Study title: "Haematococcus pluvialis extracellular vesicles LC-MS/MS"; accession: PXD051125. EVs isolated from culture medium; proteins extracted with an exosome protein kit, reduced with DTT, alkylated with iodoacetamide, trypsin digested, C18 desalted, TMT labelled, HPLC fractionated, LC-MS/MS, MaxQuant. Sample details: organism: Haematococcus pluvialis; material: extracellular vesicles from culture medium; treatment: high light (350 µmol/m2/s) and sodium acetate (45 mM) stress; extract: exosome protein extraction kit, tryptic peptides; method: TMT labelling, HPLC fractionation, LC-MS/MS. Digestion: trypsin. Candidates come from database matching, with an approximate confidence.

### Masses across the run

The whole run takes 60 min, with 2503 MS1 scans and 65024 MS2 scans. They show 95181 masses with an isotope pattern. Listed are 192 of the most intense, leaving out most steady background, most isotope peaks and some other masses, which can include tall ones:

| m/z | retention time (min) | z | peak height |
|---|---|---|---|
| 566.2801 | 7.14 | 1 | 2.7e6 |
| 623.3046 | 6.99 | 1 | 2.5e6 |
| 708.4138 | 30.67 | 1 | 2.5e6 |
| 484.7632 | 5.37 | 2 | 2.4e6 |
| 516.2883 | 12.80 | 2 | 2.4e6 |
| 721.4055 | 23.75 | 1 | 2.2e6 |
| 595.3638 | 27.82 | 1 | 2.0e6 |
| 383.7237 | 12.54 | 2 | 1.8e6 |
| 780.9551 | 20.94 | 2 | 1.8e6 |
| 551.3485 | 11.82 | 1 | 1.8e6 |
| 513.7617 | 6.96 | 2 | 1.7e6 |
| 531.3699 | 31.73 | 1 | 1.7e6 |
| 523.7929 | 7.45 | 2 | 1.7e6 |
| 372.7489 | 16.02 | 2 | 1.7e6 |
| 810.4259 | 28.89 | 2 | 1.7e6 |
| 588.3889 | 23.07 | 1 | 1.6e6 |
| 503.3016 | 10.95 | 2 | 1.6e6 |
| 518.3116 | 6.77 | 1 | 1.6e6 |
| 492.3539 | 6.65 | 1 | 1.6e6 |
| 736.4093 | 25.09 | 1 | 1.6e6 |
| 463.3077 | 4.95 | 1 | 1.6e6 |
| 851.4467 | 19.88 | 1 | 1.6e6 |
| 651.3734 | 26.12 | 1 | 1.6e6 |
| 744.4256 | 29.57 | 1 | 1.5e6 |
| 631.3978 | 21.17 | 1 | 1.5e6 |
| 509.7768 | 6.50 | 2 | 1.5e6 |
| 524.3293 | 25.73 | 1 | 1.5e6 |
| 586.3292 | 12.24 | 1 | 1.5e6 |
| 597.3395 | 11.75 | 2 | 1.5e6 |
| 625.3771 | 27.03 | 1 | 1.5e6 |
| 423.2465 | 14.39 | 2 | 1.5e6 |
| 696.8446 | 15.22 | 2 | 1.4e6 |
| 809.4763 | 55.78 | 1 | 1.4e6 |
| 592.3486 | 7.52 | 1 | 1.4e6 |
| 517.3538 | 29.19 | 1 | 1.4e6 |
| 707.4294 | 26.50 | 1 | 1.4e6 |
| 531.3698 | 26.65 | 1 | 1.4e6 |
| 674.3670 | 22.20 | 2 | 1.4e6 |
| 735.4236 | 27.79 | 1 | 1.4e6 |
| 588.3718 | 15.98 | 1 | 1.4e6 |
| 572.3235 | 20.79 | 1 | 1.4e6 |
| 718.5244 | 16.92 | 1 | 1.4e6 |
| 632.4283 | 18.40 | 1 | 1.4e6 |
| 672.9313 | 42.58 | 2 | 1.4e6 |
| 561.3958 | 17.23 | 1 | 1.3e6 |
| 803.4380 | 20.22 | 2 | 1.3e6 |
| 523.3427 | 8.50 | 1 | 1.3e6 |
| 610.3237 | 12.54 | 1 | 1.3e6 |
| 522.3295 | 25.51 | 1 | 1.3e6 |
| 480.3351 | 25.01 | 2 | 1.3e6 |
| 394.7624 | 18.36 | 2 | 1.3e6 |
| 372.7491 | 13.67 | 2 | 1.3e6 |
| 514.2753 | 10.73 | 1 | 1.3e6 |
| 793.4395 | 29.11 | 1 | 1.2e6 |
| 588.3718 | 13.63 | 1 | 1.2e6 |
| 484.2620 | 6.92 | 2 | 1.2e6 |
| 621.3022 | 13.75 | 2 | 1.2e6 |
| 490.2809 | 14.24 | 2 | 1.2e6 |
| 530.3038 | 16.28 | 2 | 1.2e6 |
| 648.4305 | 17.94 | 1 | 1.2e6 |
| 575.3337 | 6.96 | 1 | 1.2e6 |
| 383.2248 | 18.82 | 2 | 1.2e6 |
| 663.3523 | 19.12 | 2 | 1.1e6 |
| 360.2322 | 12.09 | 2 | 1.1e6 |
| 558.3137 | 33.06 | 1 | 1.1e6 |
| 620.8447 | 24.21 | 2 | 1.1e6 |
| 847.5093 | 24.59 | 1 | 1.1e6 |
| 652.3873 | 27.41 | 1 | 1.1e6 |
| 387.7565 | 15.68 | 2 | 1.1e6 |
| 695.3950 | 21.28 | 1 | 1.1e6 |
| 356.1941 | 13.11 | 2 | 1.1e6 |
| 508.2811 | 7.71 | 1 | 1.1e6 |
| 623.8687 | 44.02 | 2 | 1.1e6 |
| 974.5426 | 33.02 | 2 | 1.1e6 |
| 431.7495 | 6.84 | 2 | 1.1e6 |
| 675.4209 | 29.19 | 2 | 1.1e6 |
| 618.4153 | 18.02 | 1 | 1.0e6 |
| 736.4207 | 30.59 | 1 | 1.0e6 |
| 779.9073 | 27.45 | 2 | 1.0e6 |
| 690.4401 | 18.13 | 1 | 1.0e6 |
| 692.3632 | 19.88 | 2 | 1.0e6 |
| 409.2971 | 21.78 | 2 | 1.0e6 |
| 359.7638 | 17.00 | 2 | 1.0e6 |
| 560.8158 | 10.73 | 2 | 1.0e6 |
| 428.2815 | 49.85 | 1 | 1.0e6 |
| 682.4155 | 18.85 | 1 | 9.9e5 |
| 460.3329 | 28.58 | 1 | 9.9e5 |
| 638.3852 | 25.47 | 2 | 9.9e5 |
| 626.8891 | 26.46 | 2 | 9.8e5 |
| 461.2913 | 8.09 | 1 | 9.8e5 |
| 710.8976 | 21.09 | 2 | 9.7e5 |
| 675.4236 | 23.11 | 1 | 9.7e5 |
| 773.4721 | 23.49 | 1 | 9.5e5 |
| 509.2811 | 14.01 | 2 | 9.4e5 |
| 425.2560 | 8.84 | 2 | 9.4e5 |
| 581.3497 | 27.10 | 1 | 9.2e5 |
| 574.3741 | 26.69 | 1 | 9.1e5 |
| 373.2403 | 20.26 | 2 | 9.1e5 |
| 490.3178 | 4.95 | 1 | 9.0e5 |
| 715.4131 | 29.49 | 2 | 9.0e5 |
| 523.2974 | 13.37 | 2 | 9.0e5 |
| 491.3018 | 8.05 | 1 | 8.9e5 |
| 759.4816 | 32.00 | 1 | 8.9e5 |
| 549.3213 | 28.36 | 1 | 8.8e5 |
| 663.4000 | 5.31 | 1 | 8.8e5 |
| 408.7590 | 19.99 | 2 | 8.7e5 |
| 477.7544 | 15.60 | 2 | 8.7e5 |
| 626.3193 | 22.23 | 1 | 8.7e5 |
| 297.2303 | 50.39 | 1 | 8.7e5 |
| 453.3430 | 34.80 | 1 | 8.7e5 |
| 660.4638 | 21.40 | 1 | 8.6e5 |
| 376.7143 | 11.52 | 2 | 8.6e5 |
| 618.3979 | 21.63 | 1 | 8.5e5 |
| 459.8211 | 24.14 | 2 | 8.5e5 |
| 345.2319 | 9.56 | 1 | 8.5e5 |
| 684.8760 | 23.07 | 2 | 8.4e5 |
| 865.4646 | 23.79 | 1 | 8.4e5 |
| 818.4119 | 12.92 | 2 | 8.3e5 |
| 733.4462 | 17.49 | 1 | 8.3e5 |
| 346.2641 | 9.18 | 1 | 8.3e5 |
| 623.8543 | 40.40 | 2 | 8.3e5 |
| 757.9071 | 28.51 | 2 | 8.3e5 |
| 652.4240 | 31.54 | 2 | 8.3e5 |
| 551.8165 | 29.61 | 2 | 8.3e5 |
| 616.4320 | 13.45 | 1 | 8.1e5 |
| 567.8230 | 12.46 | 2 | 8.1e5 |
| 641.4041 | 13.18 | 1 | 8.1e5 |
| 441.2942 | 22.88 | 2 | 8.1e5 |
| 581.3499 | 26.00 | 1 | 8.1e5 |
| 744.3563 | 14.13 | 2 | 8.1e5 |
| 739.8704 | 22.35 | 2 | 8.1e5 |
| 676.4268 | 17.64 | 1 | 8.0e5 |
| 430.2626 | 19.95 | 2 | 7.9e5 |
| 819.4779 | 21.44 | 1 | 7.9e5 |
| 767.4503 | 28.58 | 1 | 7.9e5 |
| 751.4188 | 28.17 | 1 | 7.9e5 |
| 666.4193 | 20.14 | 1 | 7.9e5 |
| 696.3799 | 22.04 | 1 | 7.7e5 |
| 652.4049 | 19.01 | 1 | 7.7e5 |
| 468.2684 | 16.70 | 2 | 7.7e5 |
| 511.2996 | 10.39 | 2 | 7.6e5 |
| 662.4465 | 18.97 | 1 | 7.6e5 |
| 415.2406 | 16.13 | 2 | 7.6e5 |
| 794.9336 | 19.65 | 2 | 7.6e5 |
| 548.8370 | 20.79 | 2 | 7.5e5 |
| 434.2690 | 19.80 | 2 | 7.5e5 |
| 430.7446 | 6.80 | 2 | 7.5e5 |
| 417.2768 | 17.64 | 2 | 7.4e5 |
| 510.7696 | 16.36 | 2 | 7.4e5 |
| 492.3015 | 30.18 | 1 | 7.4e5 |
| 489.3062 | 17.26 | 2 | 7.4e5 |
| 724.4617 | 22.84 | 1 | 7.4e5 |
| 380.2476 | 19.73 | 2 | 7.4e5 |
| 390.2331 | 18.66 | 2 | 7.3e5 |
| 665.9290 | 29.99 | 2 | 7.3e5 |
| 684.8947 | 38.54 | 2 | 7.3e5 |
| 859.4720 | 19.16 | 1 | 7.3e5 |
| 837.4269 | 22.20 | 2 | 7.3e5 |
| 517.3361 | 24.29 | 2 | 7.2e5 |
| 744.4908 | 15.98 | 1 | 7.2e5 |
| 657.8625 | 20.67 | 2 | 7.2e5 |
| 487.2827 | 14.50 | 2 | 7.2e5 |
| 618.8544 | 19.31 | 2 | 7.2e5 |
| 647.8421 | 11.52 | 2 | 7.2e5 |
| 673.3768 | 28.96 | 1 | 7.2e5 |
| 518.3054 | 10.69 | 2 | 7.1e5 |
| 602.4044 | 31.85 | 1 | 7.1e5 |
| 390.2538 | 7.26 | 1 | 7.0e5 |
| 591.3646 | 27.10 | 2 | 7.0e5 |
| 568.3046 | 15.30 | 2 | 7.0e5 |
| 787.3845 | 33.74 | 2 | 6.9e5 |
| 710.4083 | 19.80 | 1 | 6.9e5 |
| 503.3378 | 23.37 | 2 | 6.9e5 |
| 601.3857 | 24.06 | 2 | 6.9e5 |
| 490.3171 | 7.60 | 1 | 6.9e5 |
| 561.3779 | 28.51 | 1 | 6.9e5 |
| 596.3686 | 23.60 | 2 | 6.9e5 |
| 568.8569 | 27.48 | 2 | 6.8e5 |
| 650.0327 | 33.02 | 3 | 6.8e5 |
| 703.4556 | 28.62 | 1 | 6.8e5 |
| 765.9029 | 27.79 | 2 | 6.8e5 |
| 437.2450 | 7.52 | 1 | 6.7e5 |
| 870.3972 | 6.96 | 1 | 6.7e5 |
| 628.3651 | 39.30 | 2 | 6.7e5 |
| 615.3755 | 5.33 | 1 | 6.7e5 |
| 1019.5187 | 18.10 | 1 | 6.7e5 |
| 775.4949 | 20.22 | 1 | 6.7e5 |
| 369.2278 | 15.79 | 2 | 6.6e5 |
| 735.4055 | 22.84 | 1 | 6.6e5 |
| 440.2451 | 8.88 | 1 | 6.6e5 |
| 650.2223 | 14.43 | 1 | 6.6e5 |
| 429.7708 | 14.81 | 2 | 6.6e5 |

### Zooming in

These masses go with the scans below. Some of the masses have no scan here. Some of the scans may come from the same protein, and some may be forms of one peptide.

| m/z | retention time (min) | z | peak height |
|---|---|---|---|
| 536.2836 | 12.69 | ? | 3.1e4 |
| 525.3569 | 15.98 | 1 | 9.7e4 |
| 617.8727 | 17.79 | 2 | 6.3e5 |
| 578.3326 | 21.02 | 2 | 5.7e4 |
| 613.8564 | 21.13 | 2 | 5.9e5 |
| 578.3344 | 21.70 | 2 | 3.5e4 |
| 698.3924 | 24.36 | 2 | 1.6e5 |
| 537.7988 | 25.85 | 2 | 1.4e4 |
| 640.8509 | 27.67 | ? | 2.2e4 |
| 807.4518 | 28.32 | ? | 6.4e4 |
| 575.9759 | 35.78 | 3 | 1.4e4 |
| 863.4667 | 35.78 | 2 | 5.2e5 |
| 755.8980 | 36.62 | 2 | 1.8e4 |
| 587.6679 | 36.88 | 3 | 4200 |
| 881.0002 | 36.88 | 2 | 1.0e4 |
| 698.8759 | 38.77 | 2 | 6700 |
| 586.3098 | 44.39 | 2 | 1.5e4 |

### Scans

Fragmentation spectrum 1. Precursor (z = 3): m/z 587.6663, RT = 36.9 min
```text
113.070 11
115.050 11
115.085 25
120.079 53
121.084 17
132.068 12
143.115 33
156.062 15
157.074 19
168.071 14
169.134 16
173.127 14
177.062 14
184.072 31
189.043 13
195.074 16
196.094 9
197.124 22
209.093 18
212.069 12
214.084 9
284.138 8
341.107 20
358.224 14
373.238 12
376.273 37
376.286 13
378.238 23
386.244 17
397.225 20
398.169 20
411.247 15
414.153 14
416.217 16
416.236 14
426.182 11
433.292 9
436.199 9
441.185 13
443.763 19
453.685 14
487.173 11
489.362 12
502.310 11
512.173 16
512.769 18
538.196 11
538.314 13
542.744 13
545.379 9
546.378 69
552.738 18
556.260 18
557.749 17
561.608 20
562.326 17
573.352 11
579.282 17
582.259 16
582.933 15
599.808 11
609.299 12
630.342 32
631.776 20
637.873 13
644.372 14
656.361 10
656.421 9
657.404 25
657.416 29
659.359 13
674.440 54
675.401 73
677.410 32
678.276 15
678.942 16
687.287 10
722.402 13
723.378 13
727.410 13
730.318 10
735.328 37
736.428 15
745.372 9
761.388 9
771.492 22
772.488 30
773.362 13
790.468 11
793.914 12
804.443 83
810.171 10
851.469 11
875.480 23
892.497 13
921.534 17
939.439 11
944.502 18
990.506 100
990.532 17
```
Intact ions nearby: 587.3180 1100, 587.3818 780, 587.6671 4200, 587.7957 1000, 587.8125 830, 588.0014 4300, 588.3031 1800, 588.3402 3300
Call: [TMT6plex]-QLGFEADPQGIK[TMT6plex] (prob. 99%)
Source protein: N-acetyltransferase domain-containing protein (HaLaN_28190, A0A6A0ABT6, Haematococcus lacustris)
Identified fragments:
immonium F 120.079
b_1 358.224
y_1 376.273
y_5^2 386.244
int DPQG 398.169
y_6^2 443.763
y_2 489.362
y_3 546.378
y_4-NH3 657.416
y_4 674.440
b_4 675.401
y_5 771.492
b_5 804.443
b_6 875.480
b_7 990.506

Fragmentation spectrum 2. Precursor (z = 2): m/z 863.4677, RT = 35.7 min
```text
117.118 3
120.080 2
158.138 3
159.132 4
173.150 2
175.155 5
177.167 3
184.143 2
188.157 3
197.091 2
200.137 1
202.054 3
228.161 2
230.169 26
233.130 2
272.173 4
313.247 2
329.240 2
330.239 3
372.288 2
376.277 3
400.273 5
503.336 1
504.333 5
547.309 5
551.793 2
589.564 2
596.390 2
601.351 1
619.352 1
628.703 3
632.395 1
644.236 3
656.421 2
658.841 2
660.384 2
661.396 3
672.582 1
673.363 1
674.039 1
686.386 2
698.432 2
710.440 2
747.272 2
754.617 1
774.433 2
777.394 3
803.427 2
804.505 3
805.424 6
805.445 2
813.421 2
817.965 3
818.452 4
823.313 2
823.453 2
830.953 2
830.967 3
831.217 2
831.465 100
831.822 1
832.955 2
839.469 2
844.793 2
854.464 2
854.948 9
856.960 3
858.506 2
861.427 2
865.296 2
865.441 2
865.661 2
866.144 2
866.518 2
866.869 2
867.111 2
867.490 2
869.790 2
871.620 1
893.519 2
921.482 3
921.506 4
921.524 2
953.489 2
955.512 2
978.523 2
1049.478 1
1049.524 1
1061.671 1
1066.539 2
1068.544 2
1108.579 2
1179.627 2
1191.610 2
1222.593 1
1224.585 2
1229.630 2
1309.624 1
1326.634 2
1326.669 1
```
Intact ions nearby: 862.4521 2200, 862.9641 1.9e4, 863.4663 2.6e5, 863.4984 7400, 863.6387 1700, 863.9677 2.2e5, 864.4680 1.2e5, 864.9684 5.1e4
Call: [TMT6plex]-VAM[Oxidation]INFGEDAGK[TMT6plex] (prob. 99%)
Source protein: Ribosomal_L14e domain-containing protein (HaLaN_25658, A0A6A0A540, Haematococcus lacustris)
Identified fragments:
immonium F 120.080
tag ion 230.169
b_1 329.240
a_2 372.288
y_1 376.277
b_2 400.273
y_3 504.333
b_3 547.309
y_4-H2O 601.351
y_4 619.352
a_4 632.395
b_4 660.384
b_5-CH4SO 710.440
b_5 774.433
y_6 805.424
precursor-CH4SO^2 831.465
precursor-H2O^2 854.464
precursor-NH3^2 854.948
b_6 921.506
b_7 978.523
y_8-NH3 1049.524
y_8 1066.539
y_9 1179.627
b_9 1222.593
b_10-CH4SO 1229.630
y_10-NH3 1309.624
y_10 1326.669

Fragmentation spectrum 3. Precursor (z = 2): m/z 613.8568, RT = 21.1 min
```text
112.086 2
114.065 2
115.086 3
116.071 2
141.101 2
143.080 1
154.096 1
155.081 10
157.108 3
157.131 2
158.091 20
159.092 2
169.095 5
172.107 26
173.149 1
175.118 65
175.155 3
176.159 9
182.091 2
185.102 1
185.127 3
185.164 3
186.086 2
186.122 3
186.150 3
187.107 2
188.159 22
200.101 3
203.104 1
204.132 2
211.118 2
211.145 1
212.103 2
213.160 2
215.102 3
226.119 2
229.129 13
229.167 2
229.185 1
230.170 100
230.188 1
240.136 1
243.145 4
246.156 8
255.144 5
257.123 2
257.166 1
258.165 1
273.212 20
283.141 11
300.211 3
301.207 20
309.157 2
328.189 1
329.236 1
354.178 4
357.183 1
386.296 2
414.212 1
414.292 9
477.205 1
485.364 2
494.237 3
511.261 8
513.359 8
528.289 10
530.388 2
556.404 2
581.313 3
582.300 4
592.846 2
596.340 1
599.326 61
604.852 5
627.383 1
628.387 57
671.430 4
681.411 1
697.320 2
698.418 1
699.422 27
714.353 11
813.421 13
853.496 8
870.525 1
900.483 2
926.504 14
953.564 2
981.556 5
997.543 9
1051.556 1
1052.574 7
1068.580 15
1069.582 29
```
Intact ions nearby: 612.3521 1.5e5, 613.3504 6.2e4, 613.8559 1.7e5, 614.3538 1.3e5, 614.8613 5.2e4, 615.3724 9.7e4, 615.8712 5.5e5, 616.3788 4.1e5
Call: [TMT6plex]-ALVDAPGQAR (prob. 99%)
Source protein: Ribosomal_L14e domain-containing protein (HaLaN_25658, A0A6A0A540, Haematococcus lacustris)
Identified fragments:
immonium R-NH3 112.086
int AP-CO 141.101
int PG 155.081
y_1-H2O 157.108
y_1-NH3 158.091
y_1-NH3 M+1 159.092
int AP 169.095
int QA-CO 172.107
y_1 175.118
int LV-CO 185.164
int GQ 186.086
int VD-CO 187.107
int QA 200.101
int LV 213.160
int VD 215.102
int APG 226.119
y_2-NH3 229.129
tag ion 230.170
y_2 246.156
int GQA 257.123
a_1 273.212
int PGQ 283.141
b_1 301.207
int LVD 328.189
int APGQ 354.178
a_2 386.296
y_4-NH3 414.212
b_2 414.292
a_3 485.364
y_5-NH3 511.261
b_3 513.359
y_5 528.289
y_6-NH3 582.300
y_6 599.326
precursor-H2O^2 604.852
b_4 628.387
a_5 671.430
b_5-H2O 681.411
y_7-NH3 697.320
b_5 699.422
y_7 714.353
y_8 813.421
b_7 853.496
y_9 926.504
a_8 953.564
b_8 981.556

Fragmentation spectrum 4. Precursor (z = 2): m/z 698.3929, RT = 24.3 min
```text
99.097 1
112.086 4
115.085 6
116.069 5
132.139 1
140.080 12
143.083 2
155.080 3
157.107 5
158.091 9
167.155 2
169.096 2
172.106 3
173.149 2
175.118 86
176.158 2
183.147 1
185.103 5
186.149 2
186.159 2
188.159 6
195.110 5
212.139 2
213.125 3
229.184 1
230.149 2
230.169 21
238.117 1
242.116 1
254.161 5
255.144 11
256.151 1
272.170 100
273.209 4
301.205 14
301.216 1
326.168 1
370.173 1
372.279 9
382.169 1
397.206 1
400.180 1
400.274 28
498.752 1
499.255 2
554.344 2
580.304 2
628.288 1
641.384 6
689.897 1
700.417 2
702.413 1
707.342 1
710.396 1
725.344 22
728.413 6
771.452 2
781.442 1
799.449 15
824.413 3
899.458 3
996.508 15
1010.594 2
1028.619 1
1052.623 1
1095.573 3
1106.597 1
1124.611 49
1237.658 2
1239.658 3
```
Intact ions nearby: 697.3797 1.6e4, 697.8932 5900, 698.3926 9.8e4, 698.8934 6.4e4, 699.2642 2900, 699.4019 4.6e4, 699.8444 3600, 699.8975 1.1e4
Call: [TMT6plex]-AVPGSSAPLDPR (prob. 99%)
Source protein: spermidine synthase (HaLaN_11658, A0A699Z138, Haematococcus lacustris)
Identified fragments:
immonium R-NH3 112.086
int PG 155.080
y_1-H2O 157.107
y_1-NH3 158.091
int AP 169.096
y_1 175.118
tag ion 230.169
y_2-H2O 254.161
y_2-NH3 255.144
y_2 272.170
a_1 273.209
b_1 301.205
int PLD 326.168
y_3-NH3 370.173
a_2 372.279
int APLD 397.206
int PGSSA 400.180
b_2 400.274
y_10^2 498.752
b_4 554.344
y_5-NH3 580.304
b_5 641.384
a_6 700.417
b_6-H2O 710.396
b_6 728.413
a_7 771.452
b_7-H2O 781.442
b_7 799.449
y_8-H2O 824.413
y_9 899.458
y_10 996.508
y_11 1095.573
b_10-H2O 1106.597
b_10 1124.611

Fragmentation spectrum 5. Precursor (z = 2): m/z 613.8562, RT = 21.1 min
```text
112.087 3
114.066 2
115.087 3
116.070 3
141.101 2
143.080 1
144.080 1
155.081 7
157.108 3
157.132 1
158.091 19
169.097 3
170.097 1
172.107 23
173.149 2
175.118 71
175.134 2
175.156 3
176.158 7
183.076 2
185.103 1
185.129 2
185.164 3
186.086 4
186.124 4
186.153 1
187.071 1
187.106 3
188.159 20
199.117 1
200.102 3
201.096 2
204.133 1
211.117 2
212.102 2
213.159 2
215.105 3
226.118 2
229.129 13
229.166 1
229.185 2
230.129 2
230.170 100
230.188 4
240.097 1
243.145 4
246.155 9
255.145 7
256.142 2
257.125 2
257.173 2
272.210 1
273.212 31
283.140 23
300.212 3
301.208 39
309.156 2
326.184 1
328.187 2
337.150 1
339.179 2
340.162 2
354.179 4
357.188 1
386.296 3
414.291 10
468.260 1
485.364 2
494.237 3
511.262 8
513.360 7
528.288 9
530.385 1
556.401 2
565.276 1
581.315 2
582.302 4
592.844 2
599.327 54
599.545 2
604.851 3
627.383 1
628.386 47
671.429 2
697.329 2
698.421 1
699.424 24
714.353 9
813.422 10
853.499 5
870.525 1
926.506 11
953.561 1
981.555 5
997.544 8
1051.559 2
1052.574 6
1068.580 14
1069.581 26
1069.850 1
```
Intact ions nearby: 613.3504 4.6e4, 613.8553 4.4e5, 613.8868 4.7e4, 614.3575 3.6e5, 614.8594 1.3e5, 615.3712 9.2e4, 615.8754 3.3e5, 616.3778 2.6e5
The same precursor as scan 3 and at about the same time. Shared peaks include that scan's b_8, y_1, y_2, y_5, y_6, y_7, y_8 and y_9.
Call: [TMT6plex]-ALVDAPGQAR (prob. 99%)
Source protein: Ribosomal_L14e domain-containing protein (HaLaN_25658, A0A6A0A540, Haematococcus lacustris)
Identified fragments:
immonium R-NH3 112.087
int AP-CO 141.101
int PG 155.081
y_1-H2O 157.108
y_1-NH3 158.091
int AP 169.097
int QA-CO 172.107
y_1 175.118
int LV-CO 185.164
int GQ 186.086
int DA 187.071
int QA 200.102
int LV 213.159
int APG 226.118
y_2-NH3 229.129
tag ion 230.170
y_2 246.155
int GQA 257.125
a_1 273.212
int PGQ 283.140
b_1 301.208
int LVD 328.187
int APGQ 354.179
y_3-NH3 357.188
a_2 386.296
b_2 414.291
a_3 485.364
y_5-NH3 511.262
b_3 513.360
y_5 528.288
y_6-NH3 582.302
y_6 599.327
precursor-H2O^2 604.851
b_4 628.386
a_5 671.429
y_7-NH3 697.329
b_5 699.424
y_7 714.353
y_8 813.422
b_7 853.499
y_9 926.506
a_8 953.561
b_8 981.555

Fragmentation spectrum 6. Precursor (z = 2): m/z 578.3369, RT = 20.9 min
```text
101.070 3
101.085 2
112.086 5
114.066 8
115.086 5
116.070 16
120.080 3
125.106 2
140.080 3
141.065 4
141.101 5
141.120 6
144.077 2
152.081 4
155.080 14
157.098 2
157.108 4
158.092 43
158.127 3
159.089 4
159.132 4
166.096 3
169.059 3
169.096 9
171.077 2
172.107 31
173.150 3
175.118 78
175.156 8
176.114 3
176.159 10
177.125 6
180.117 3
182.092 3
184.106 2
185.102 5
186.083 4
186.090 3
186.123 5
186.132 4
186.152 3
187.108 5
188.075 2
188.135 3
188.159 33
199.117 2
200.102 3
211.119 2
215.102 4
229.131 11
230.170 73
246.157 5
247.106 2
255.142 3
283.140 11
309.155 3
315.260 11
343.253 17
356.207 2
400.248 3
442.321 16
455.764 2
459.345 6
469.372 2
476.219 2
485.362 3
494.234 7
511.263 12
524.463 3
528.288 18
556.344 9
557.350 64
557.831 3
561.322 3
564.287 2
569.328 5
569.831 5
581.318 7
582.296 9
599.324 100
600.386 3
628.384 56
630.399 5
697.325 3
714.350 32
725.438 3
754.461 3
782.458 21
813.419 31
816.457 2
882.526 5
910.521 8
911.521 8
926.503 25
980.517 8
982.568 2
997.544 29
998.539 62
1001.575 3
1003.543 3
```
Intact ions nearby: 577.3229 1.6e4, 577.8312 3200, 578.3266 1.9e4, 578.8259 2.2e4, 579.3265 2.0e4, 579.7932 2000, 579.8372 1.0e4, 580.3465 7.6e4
Against scan 5, the neutral mass is about 71.04 Da lighter. The peaks in common include that scan's y_1, y_2, y_5, y_6, y_7 and y_8. Moved by the same mass: that scan's b_2 to 343.253 (b_1 here), b_3 to 442.321 (b_2 here), b_4 to 557.350 (b_3 here), b_5 to 628.384 (b_4 here), b_7 to 782.458 (b_6 here).
Call: [TMT6plex]-LVDAPGQAR (prob. 99%)
Source protein: Ribosomal_L14e domain-containing protein (HaLaN_25658, A0A6A0A540, Haematococcus lacustris)
Identified fragments:
immonium Q 101.070
immonium R-NH3 112.086
int AP-CO 141.101
int PG 155.080
y_1-H2O 157.108
y_1-NH3 158.092
int AP 169.096
int QA-CO 172.107
y_1 175.118
int VD-CO 187.108
int QA 200.102
int VD 215.102
y_2-NH3 229.131
tag ion 230.170
y_2 246.157
int PGQ 283.140
a_1 315.260
b_1 343.253
b_2 442.321
y_5-NH3 511.263
y_5 528.288
b_3 557.350
precursor-H2O^2 569.328
precursor-H2O^2 M+1 569.831
y_6-NH3 582.296
y_6 599.324
a_4 600.386
b_4 628.384
y_7-NH3 697.325
y_7 714.350
b_5 725.438
a_6 754.461
b_6 782.458
y_8 813.419
a_7 882.526
b_7 910.521
b_7 M+1 911.521

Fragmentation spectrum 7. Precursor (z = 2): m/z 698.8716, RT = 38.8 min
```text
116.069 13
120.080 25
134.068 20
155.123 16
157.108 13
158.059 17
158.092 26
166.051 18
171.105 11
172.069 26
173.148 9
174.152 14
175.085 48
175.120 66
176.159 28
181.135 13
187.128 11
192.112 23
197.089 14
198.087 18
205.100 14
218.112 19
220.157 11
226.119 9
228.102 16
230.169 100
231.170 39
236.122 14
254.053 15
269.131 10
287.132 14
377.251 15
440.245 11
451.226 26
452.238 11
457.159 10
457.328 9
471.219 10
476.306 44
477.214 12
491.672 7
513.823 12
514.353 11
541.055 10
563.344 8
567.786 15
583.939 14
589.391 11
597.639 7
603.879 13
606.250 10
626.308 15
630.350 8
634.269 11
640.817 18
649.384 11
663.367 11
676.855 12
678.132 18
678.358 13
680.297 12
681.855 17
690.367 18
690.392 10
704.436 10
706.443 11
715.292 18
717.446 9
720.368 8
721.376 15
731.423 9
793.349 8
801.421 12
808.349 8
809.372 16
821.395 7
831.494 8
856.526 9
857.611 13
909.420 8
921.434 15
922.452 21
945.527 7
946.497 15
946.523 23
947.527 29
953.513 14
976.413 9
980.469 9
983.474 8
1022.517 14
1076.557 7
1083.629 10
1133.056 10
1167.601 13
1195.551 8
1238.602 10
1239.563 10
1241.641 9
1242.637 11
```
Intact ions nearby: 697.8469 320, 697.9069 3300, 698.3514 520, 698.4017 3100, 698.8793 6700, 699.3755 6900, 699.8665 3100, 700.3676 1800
Call: [TMT6plex]-FVLQGGDFER (prob. 99%)
Source protein: Peptidyl-prolyl cis-trans isomerase (HaLaN_14512, A0A699ZG63, Haematococcus lacustris)
Identified fragments:
immonium F 120.080
y_1-H2O 157.108
y_1-NH3 158.092
y_1 175.120
tag ion 230.169
y_2-NH3 287.132
y_3 451.226
b_2 476.306
b_3 589.391
y_5-NH3 606.250
y_6 680.297
precursor-NH3^2 690.367
b_4 717.446
y_7 808.349
b_6 831.494
y_8 921.434
b_7 946.523
b_8-NH3 1076.557

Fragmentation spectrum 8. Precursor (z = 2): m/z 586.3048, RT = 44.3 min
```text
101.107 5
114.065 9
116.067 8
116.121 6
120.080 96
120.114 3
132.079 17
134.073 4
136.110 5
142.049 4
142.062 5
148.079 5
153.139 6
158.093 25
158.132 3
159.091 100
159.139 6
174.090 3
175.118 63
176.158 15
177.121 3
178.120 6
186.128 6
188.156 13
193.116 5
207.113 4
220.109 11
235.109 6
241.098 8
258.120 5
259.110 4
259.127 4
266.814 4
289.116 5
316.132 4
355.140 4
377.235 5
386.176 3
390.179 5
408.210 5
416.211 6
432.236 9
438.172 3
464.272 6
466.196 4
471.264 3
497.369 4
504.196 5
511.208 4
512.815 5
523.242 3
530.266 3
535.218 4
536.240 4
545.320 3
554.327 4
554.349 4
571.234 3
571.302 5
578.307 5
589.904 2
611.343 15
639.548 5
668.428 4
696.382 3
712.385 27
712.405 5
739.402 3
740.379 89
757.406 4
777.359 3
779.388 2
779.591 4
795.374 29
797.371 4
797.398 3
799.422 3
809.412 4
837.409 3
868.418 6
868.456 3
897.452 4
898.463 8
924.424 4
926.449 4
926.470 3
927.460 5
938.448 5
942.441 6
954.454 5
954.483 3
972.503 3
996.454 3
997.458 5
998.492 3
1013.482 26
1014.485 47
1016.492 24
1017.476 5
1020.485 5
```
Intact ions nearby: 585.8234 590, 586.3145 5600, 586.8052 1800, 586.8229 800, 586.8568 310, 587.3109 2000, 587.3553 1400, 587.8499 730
Call: [TMT6plex]-FSFEWAR (prob. 50%)
Source protein: Beta-glucosidase (HaLaN_05577, A0A699Z4B1, Haematococcus lacustris), if the peptide is right
Identified fragments:
immonium F 120.080
y_1-NH3 158.093
immonium W 159.091
y_1 175.118
int SF-CO 207.113
int SF 235.109
b_1 377.235
y_3 432.236
b_2 464.272
b_3 611.343
a_4 712.385
b_4 740.379
y_6-H2O 777.359
y_6 795.374
a_5 898.463
b_5 926.470

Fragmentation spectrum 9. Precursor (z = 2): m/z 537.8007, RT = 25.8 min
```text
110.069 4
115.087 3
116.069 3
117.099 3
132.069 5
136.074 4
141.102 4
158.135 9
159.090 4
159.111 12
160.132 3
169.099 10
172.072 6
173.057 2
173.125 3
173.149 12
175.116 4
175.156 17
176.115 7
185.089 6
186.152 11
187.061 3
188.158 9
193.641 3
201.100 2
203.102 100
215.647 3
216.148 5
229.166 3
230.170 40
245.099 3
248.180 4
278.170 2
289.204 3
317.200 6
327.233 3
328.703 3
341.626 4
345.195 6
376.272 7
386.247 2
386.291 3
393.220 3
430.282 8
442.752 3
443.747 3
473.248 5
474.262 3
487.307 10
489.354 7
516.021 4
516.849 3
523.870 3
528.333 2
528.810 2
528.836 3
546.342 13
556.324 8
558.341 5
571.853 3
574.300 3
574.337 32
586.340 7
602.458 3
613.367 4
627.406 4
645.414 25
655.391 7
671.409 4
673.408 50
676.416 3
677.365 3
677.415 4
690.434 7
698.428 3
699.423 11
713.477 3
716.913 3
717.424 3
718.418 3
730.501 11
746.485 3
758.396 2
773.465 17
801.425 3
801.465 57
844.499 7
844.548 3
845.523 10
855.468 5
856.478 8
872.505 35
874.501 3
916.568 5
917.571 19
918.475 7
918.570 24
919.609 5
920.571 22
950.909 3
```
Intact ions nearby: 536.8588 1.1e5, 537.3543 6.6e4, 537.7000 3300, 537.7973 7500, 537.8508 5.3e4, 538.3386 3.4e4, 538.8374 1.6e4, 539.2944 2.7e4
Call: [TMT6plex]-SLGSVQAPS (prob. 99%)
Identified fragments:
y_2-H2O 185.089
y_2 203.102
tag ion 230.170
a_1 289.204
b_1 317.200
b_2 430.282
b_3 487.307
a_4 546.342
b_4-H2O 556.324
b_4 574.337
a_5 645.414
b_5-H2O 655.391
b_5 673.408
y_8 758.396
a_6 773.465
b_6 801.465
b_7-NH3 855.468
b_7 872.505

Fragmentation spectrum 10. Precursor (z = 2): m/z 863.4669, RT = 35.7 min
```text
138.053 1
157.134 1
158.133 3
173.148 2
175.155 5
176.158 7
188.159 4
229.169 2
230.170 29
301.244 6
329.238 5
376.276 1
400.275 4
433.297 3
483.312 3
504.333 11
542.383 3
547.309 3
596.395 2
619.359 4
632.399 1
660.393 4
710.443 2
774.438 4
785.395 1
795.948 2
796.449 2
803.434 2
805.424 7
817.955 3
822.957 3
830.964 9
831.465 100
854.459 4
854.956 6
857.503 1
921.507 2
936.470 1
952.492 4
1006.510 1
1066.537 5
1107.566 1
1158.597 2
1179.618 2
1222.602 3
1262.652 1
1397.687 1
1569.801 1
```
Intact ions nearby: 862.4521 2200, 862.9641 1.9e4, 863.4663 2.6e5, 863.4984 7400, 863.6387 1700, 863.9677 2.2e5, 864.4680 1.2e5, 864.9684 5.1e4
Same precursor as scan 2 and at about the same time. Recurring here: scan 2's b_6, b_9, y_1, y_3, y_4, y_6, y_8 and y_9.
Call: [TMT6plex]-VAM[Oxidation]INFGEDAGK[TMT6plex] (prob. 99%)
Source protein: Ribosomal_L14e domain-containing protein (HaLaN_25658, A0A6A0A540, Haematococcus lacustris)
Identified fragments:
tag ion 230.170
a_1 301.244
b_1 329.238
y_1 376.276
b_2 400.275
y_2 433.297
b_3-CH4SO 483.312
y_3 504.333
b_3 547.309
b_4-CH4SO 596.395
y_4 619.359
a_4 632.399
b_4 660.393
b_5-CH4SO 710.443
b_5 774.438
y_6 805.424
precursor-CH4SO^2 831.465
precursor-H2O^2 854.459
precursor-NH3^2 854.956
b_6-CH4SO 857.503
b_6 921.507
y_7 952.492
y_8 1066.537
b_8 1107.566
b_9-CH4SO 1158.597
y_9 1179.618
b_9 1222.602
y_10-CH4SO 1262.652
y_11 1397.687

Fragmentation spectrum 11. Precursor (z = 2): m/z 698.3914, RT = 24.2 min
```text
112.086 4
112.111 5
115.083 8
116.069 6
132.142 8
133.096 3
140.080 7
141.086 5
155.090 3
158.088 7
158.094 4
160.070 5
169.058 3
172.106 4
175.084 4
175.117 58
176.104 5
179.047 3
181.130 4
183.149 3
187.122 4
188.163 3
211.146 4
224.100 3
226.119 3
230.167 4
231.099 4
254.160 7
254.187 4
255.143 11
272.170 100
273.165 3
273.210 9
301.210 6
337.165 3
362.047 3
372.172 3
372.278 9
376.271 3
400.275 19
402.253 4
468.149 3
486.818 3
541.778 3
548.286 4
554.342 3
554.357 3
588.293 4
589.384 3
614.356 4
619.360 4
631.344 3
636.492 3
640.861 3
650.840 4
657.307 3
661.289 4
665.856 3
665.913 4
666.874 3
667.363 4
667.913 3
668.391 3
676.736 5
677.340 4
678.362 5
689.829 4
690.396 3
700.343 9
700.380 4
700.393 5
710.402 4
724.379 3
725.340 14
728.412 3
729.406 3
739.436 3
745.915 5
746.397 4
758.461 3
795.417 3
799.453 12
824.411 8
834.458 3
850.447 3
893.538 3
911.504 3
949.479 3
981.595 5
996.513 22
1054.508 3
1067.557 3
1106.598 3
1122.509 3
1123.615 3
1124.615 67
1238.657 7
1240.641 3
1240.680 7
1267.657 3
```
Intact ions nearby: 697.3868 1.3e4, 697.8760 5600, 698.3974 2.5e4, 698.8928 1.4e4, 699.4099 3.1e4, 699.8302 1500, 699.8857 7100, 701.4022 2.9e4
The same precursor as scan 4 and at about the same time. The peaks in common include that scan's b_2, b_4, b_6, b_7, b_10, y_1, y_2 and y_10.
Call: [TMT6plex]-AVPGSSAPLDPR (prob. 98%)
Source protein: spermidine synthase (HaLaN_11658, A0A699Z138, Haematococcus lacustris)
Identified fragments:
immonium R-NH3 112.086
y_1-NH3 158.094
y_1 175.117
y_2-H2O 254.160
y_2-NH3 255.143
y_2 272.170
a_1 273.210
b_1 301.210
a_2 372.278
b_2 400.275
y_11^2 548.286
b_4 554.357
b_6-H2O 710.402
b_6 728.412
b_7 799.453
y_8-H2O 824.411
y_10 996.513
b_10-H2O 1106.598
b_10 1124.615

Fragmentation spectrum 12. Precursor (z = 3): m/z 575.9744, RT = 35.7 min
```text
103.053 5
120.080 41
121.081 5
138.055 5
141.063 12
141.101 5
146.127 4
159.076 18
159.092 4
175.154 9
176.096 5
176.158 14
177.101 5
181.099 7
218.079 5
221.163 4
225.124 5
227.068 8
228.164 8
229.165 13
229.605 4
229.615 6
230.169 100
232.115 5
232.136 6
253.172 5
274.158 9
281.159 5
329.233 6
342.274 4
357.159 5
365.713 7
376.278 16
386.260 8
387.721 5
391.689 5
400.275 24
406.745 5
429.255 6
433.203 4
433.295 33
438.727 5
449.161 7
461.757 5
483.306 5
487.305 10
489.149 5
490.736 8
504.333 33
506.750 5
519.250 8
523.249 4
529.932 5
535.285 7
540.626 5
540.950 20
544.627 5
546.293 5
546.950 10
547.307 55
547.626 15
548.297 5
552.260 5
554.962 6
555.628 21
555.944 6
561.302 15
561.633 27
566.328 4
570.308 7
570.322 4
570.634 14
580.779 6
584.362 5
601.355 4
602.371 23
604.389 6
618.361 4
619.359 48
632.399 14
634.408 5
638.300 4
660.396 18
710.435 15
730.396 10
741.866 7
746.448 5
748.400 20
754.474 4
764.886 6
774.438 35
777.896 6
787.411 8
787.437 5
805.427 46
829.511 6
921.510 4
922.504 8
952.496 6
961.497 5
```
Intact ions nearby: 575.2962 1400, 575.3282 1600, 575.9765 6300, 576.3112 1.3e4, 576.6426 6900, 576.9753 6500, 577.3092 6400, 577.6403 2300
Same neutral mass as scan 10, at another charge and at about the same time. The peaks in common include scan 10's b_5, b_6, y_1, y_2, y_3, y_4, y_6 and y_7.
Call: [TMT6plex]-VAM[Oxidation]INFGEDAGK[TMT6plex] (prob. 90%)
Source protein: Ribosomal_L14e domain-containing protein (HaLaN_25658, A0A6A0A540, Haematococcus lacustris)
Identified fragments:
immonium F 120.080
tag ion 230.169
b_1 329.233
y_1 376.278
b_2 400.275
y_2 433.295
y_3-NH3 487.305
y_3 504.333
b_3 547.307
precursor-NH3^3 570.308
y_4-H2O 601.355
y_4 619.359
a_4 632.399
b_4 660.396
b_5-CH4SO 710.435
y_5-H2O 730.396
y_5 748.400
b_5 774.438
y_6-H2O 787.411
y_6 805.427
b_6 921.510
y_7 952.496
b_7-NH3 961.497

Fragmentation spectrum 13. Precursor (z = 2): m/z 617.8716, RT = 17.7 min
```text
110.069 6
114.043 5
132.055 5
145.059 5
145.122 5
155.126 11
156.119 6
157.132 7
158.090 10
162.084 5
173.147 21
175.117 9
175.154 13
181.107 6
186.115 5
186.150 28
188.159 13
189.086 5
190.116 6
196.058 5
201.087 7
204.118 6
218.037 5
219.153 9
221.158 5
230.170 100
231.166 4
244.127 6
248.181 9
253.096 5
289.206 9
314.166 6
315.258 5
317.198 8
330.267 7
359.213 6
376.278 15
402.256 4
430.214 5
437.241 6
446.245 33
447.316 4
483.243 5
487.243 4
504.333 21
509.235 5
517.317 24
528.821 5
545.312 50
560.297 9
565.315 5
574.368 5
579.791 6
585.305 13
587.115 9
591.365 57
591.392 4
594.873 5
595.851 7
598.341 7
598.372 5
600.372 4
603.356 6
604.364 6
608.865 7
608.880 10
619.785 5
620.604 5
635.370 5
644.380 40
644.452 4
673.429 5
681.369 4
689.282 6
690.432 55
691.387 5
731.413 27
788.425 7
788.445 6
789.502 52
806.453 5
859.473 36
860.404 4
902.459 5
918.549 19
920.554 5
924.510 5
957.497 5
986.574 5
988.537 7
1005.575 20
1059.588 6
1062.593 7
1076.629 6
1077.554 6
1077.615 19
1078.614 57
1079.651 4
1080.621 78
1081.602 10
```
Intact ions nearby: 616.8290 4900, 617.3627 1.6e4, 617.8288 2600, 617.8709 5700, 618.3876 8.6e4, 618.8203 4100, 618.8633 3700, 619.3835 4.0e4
Call: [TMT6plex]-SEVVSGAK[TMT6plex] (prob. 99%)
Source protein: Nucleosome assembly protein (HaLaN_06268, A0A699Z5Z9, Haematococcus lacustris)
Identified fragments:
tag ion 230.170
int VSG 244.127
a_1 289.206
b_1 317.198
y_1 376.278
b_2 446.245
y_2 447.316
y_3 504.333
a_3 517.317
b_3 545.312
y_4 591.365
precursor-H2O^2 608.865
b_4 644.380
y_5 690.432
b_5 731.413
b_6 788.445
y_6 789.502
b_7 859.473
y_7 918.549

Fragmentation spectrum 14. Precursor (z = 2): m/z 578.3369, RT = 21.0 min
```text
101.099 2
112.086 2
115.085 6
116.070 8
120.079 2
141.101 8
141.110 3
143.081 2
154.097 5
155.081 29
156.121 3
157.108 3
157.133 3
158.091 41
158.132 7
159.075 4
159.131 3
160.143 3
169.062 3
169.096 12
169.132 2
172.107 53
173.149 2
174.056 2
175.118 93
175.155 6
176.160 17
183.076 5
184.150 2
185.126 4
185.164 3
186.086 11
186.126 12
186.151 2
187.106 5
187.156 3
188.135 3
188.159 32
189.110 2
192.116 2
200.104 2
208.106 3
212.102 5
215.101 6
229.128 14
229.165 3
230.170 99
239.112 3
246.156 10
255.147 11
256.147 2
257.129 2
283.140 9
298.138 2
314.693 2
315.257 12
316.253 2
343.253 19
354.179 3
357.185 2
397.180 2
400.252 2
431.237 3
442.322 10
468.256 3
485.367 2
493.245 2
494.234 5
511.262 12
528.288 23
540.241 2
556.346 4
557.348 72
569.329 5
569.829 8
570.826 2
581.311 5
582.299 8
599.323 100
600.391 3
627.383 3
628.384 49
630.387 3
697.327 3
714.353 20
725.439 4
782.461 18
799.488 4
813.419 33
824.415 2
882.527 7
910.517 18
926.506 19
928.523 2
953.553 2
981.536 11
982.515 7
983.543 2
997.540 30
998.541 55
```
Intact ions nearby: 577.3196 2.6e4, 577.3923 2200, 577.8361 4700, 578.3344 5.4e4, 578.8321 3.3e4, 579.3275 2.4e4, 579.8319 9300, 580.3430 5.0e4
Same precursor as scan 6 and at about the same time. Recurring here: scan 6's b_6, b_7, y_1, y_2, y_5, y_6, y_7 and y_8.
Call: [TMT6plex]-LVDAPGQAR (prob. 99%)
Source protein: Ribosomal_L14e domain-containing protein (HaLaN_25658, A0A6A0A540, Haematococcus lacustris)
Identified fragments:
immonium R-NH3 112.086
int AP-CO 141.101
int PG 155.081
y_1-H2O 157.108
y_1-NH3 158.091
int AP 169.096
int QA-CO 172.107
y_1 175.118
int GQ 186.086
int VD-CO 187.106
int QA 200.104
int VD 215.101
y_2-NH3 229.128
tag ion 230.170
y_2 246.156
int PGQ 283.140
a_1 315.257
b_1 343.253
int APGQ 354.179
y_3-NH3 357.185
y_4 431.237
b_2 442.322
y_5-NH3 511.262
y_5 528.288
b_3 557.348
precursor-H2O^2 569.329
precursor-NH3^2 569.829
y_6-NH3 582.299
y_6 599.323
a_4 600.391
b_4 628.384
y_7-NH3 697.327
y_7 714.353
b_5 725.439
b_6 782.461
y_8 813.419
a_7 882.527
b_7 910.517

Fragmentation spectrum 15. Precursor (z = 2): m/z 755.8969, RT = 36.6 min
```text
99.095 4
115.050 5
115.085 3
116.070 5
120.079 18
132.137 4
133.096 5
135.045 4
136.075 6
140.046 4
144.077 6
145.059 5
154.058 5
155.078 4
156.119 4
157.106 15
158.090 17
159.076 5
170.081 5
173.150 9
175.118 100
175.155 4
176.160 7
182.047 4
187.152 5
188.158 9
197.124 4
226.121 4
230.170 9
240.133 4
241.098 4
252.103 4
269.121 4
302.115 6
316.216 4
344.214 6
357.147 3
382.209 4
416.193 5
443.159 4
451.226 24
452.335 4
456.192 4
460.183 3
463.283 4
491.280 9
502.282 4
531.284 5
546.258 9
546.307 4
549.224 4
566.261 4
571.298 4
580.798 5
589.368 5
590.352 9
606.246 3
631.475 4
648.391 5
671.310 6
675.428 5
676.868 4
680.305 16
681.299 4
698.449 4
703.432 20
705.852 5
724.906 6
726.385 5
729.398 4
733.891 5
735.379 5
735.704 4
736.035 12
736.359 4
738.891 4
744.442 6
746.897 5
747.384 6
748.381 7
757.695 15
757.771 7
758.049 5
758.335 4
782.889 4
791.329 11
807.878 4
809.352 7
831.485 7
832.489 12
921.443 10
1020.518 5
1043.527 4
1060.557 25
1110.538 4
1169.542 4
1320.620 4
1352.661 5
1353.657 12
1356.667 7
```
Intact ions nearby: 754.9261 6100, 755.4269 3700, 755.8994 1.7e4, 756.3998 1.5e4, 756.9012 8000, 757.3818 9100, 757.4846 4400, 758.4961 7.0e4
Against scan 7, this peptide measures about 114.05 Da heavier. Shared peaks include that scan's y_1, y_3, y_6 and y_8. Moved by the same mass: that scan's b_2 to 590.352 (b_3 here), b_3 to 703.432 (b_4 here), b_4 to 831.485 (b_5 here), b_7 to 1060.557 (b_8 here).
Call: [TMT6plex]-NFVLQGGDFER (prob. 99%)
Source protein: Peptidyl-prolyl cis-trans isomerase (HaLaN_14512, A0A699ZG63, Haematococcus lacustris)
Identified fragments:
int GG 115.050
immonium F 120.079
y_1-NH3 158.090
y_1 175.118
tag ion 230.170
a_1 316.216
b_1 344.214
y_3 451.226
a_2 463.283
b_2 491.280
y_4-NH3 549.224
y_4 566.261
b_3 590.352
y_5-NH3 606.246
y_6 680.305
b_4 703.432
precursor-H2O^2 746.897
precursor-NH3^2 747.384
y_7-NH3 791.329
b_5 831.485
y_8 921.443
y_9 1020.518
b_8-NH3 1043.527
b_8 1060.557

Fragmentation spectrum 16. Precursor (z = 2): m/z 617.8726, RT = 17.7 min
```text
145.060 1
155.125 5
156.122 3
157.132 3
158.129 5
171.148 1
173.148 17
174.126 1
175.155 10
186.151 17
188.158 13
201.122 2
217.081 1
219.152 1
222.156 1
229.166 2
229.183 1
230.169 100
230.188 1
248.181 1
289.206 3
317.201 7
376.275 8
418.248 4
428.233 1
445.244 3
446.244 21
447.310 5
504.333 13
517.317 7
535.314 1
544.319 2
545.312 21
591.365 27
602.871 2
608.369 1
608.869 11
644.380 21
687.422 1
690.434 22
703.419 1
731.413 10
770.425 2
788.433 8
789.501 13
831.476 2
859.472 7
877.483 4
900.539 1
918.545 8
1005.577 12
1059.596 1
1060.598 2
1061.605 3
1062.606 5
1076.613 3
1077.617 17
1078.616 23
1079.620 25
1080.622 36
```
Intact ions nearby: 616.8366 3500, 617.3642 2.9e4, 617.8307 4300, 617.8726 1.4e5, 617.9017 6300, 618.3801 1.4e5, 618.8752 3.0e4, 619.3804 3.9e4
Same precursor as scan 13 and at about the same time. The peaks in common include scan 13's b_7, y_1, y_2, y_3, y_4, y_5, y_6 and y_7.
Call: [TMT6plex]-SEVVSGAK[TMT6plex] (prob. 99%)
Source protein: Nucleosome assembly protein (HaLaN_06268, A0A699Z5Z9, Haematococcus lacustris)
Identified fragments:
tag ion 230.169
a_1 289.206
b_1 317.201
y_1 376.275
a_2 418.248
b_2-H2O 428.233
b_2 446.244
y_2 447.310
y_3 504.333
a_3 517.317
b_3 545.312
y_4 591.365
precursor-H2O^2 608.869
b_4 644.380
y_5 690.434
a_5 703.419
b_5 731.413
b_6-H2O 770.425
b_6 788.433
y_6 789.501
a_7 831.476
b_7 859.472
y_7-H2O 900.539
y_7 918.545

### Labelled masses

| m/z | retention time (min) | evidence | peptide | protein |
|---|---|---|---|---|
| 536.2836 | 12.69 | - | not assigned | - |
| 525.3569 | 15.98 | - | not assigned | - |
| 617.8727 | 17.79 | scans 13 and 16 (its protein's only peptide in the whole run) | [TMT6plex]-SEVVSGAK[TMT6plex] | Nucleosome assembly protein (A0A699Z5Z9) (rests on one peptide) |
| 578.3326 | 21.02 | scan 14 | [TMT6plex]-LVDAPGQAR | Ribosomal_L14e domain-containing protein (A0A6A0A540) |
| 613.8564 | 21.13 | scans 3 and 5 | [TMT6plex]-ALVDAPGQAR | Ribosomal_L14e domain-containing protein (A0A6A0A540) |
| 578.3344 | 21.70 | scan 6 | [TMT6plex]-LVDAPGQAR | Ribosomal_L14e domain-containing protein (A0A6A0A540) |
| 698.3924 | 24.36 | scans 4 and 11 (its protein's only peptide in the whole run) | [TMT6plex]-AVPGSSAPLDPR | spermidine synthase (A0A699Z138) (rests on one peptide) |
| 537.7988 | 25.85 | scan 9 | [TMT6plex]-SLGSVQAPS | - |
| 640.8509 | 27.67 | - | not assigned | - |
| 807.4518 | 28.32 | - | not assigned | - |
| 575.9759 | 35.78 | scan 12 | [TMT6plex]-VAM[Oxidation]INFGEDAGK[TMT6plex] | Ribosomal_L14e domain-containing protein (A0A6A0A540) |
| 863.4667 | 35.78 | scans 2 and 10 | [TMT6plex]-VAM[Oxidation]INFGEDAGK[TMT6plex] | Ribosomal_L14e domain-containing protein (A0A6A0A540) |
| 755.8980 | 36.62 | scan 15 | [TMT6plex]-NFVLQGGDFER | Peptidyl-prolyl cis-trans isomerase (A0A699ZG63) |
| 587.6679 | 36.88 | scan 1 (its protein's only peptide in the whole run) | [TMT6plex]-QLGFEADPQGIK[TMT6plex] | N-acetyltransferase domain-containing protein (A0A6A0ABT6) (rests on one peptide) |
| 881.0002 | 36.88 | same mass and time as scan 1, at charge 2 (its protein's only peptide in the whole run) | [TMT6plex]-QLGFEADPQGIK[TMT6plex] | N-acetyltransferase domain-containing protein (A0A6A0ABT6) (rests on one peptide) |
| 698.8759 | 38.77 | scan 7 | [TMT6plex]-FVLQGGDFER | Peptidyl-prolyl cis-trans isomerase (A0A699ZG63) |
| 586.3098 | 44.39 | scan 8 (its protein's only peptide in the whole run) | [TMT6plex]-FSFEWAR (uncertain) | Beta-glucosidase (A0A699Z4B1), if the peptide is right (rests on one peptide) |

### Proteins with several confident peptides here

- Scans 2, 3, 5, 6, 10, 12 and 14: 3 peptides of Ribosomal_L14e domain-containing protein (HaLaN_25658, A0A6A0A540, Haematococcus lacustris). These scans cover residues 12-23 and 36-45 of its 134 residues.
- Scans 7 and 15: 2 peptides of Peptidyl-prolyl cis-trans isomerase (HaLaN_14512, A0A699ZG63, Haematococcus lacustris). These scans cover residues 10-20 of its 116 residues.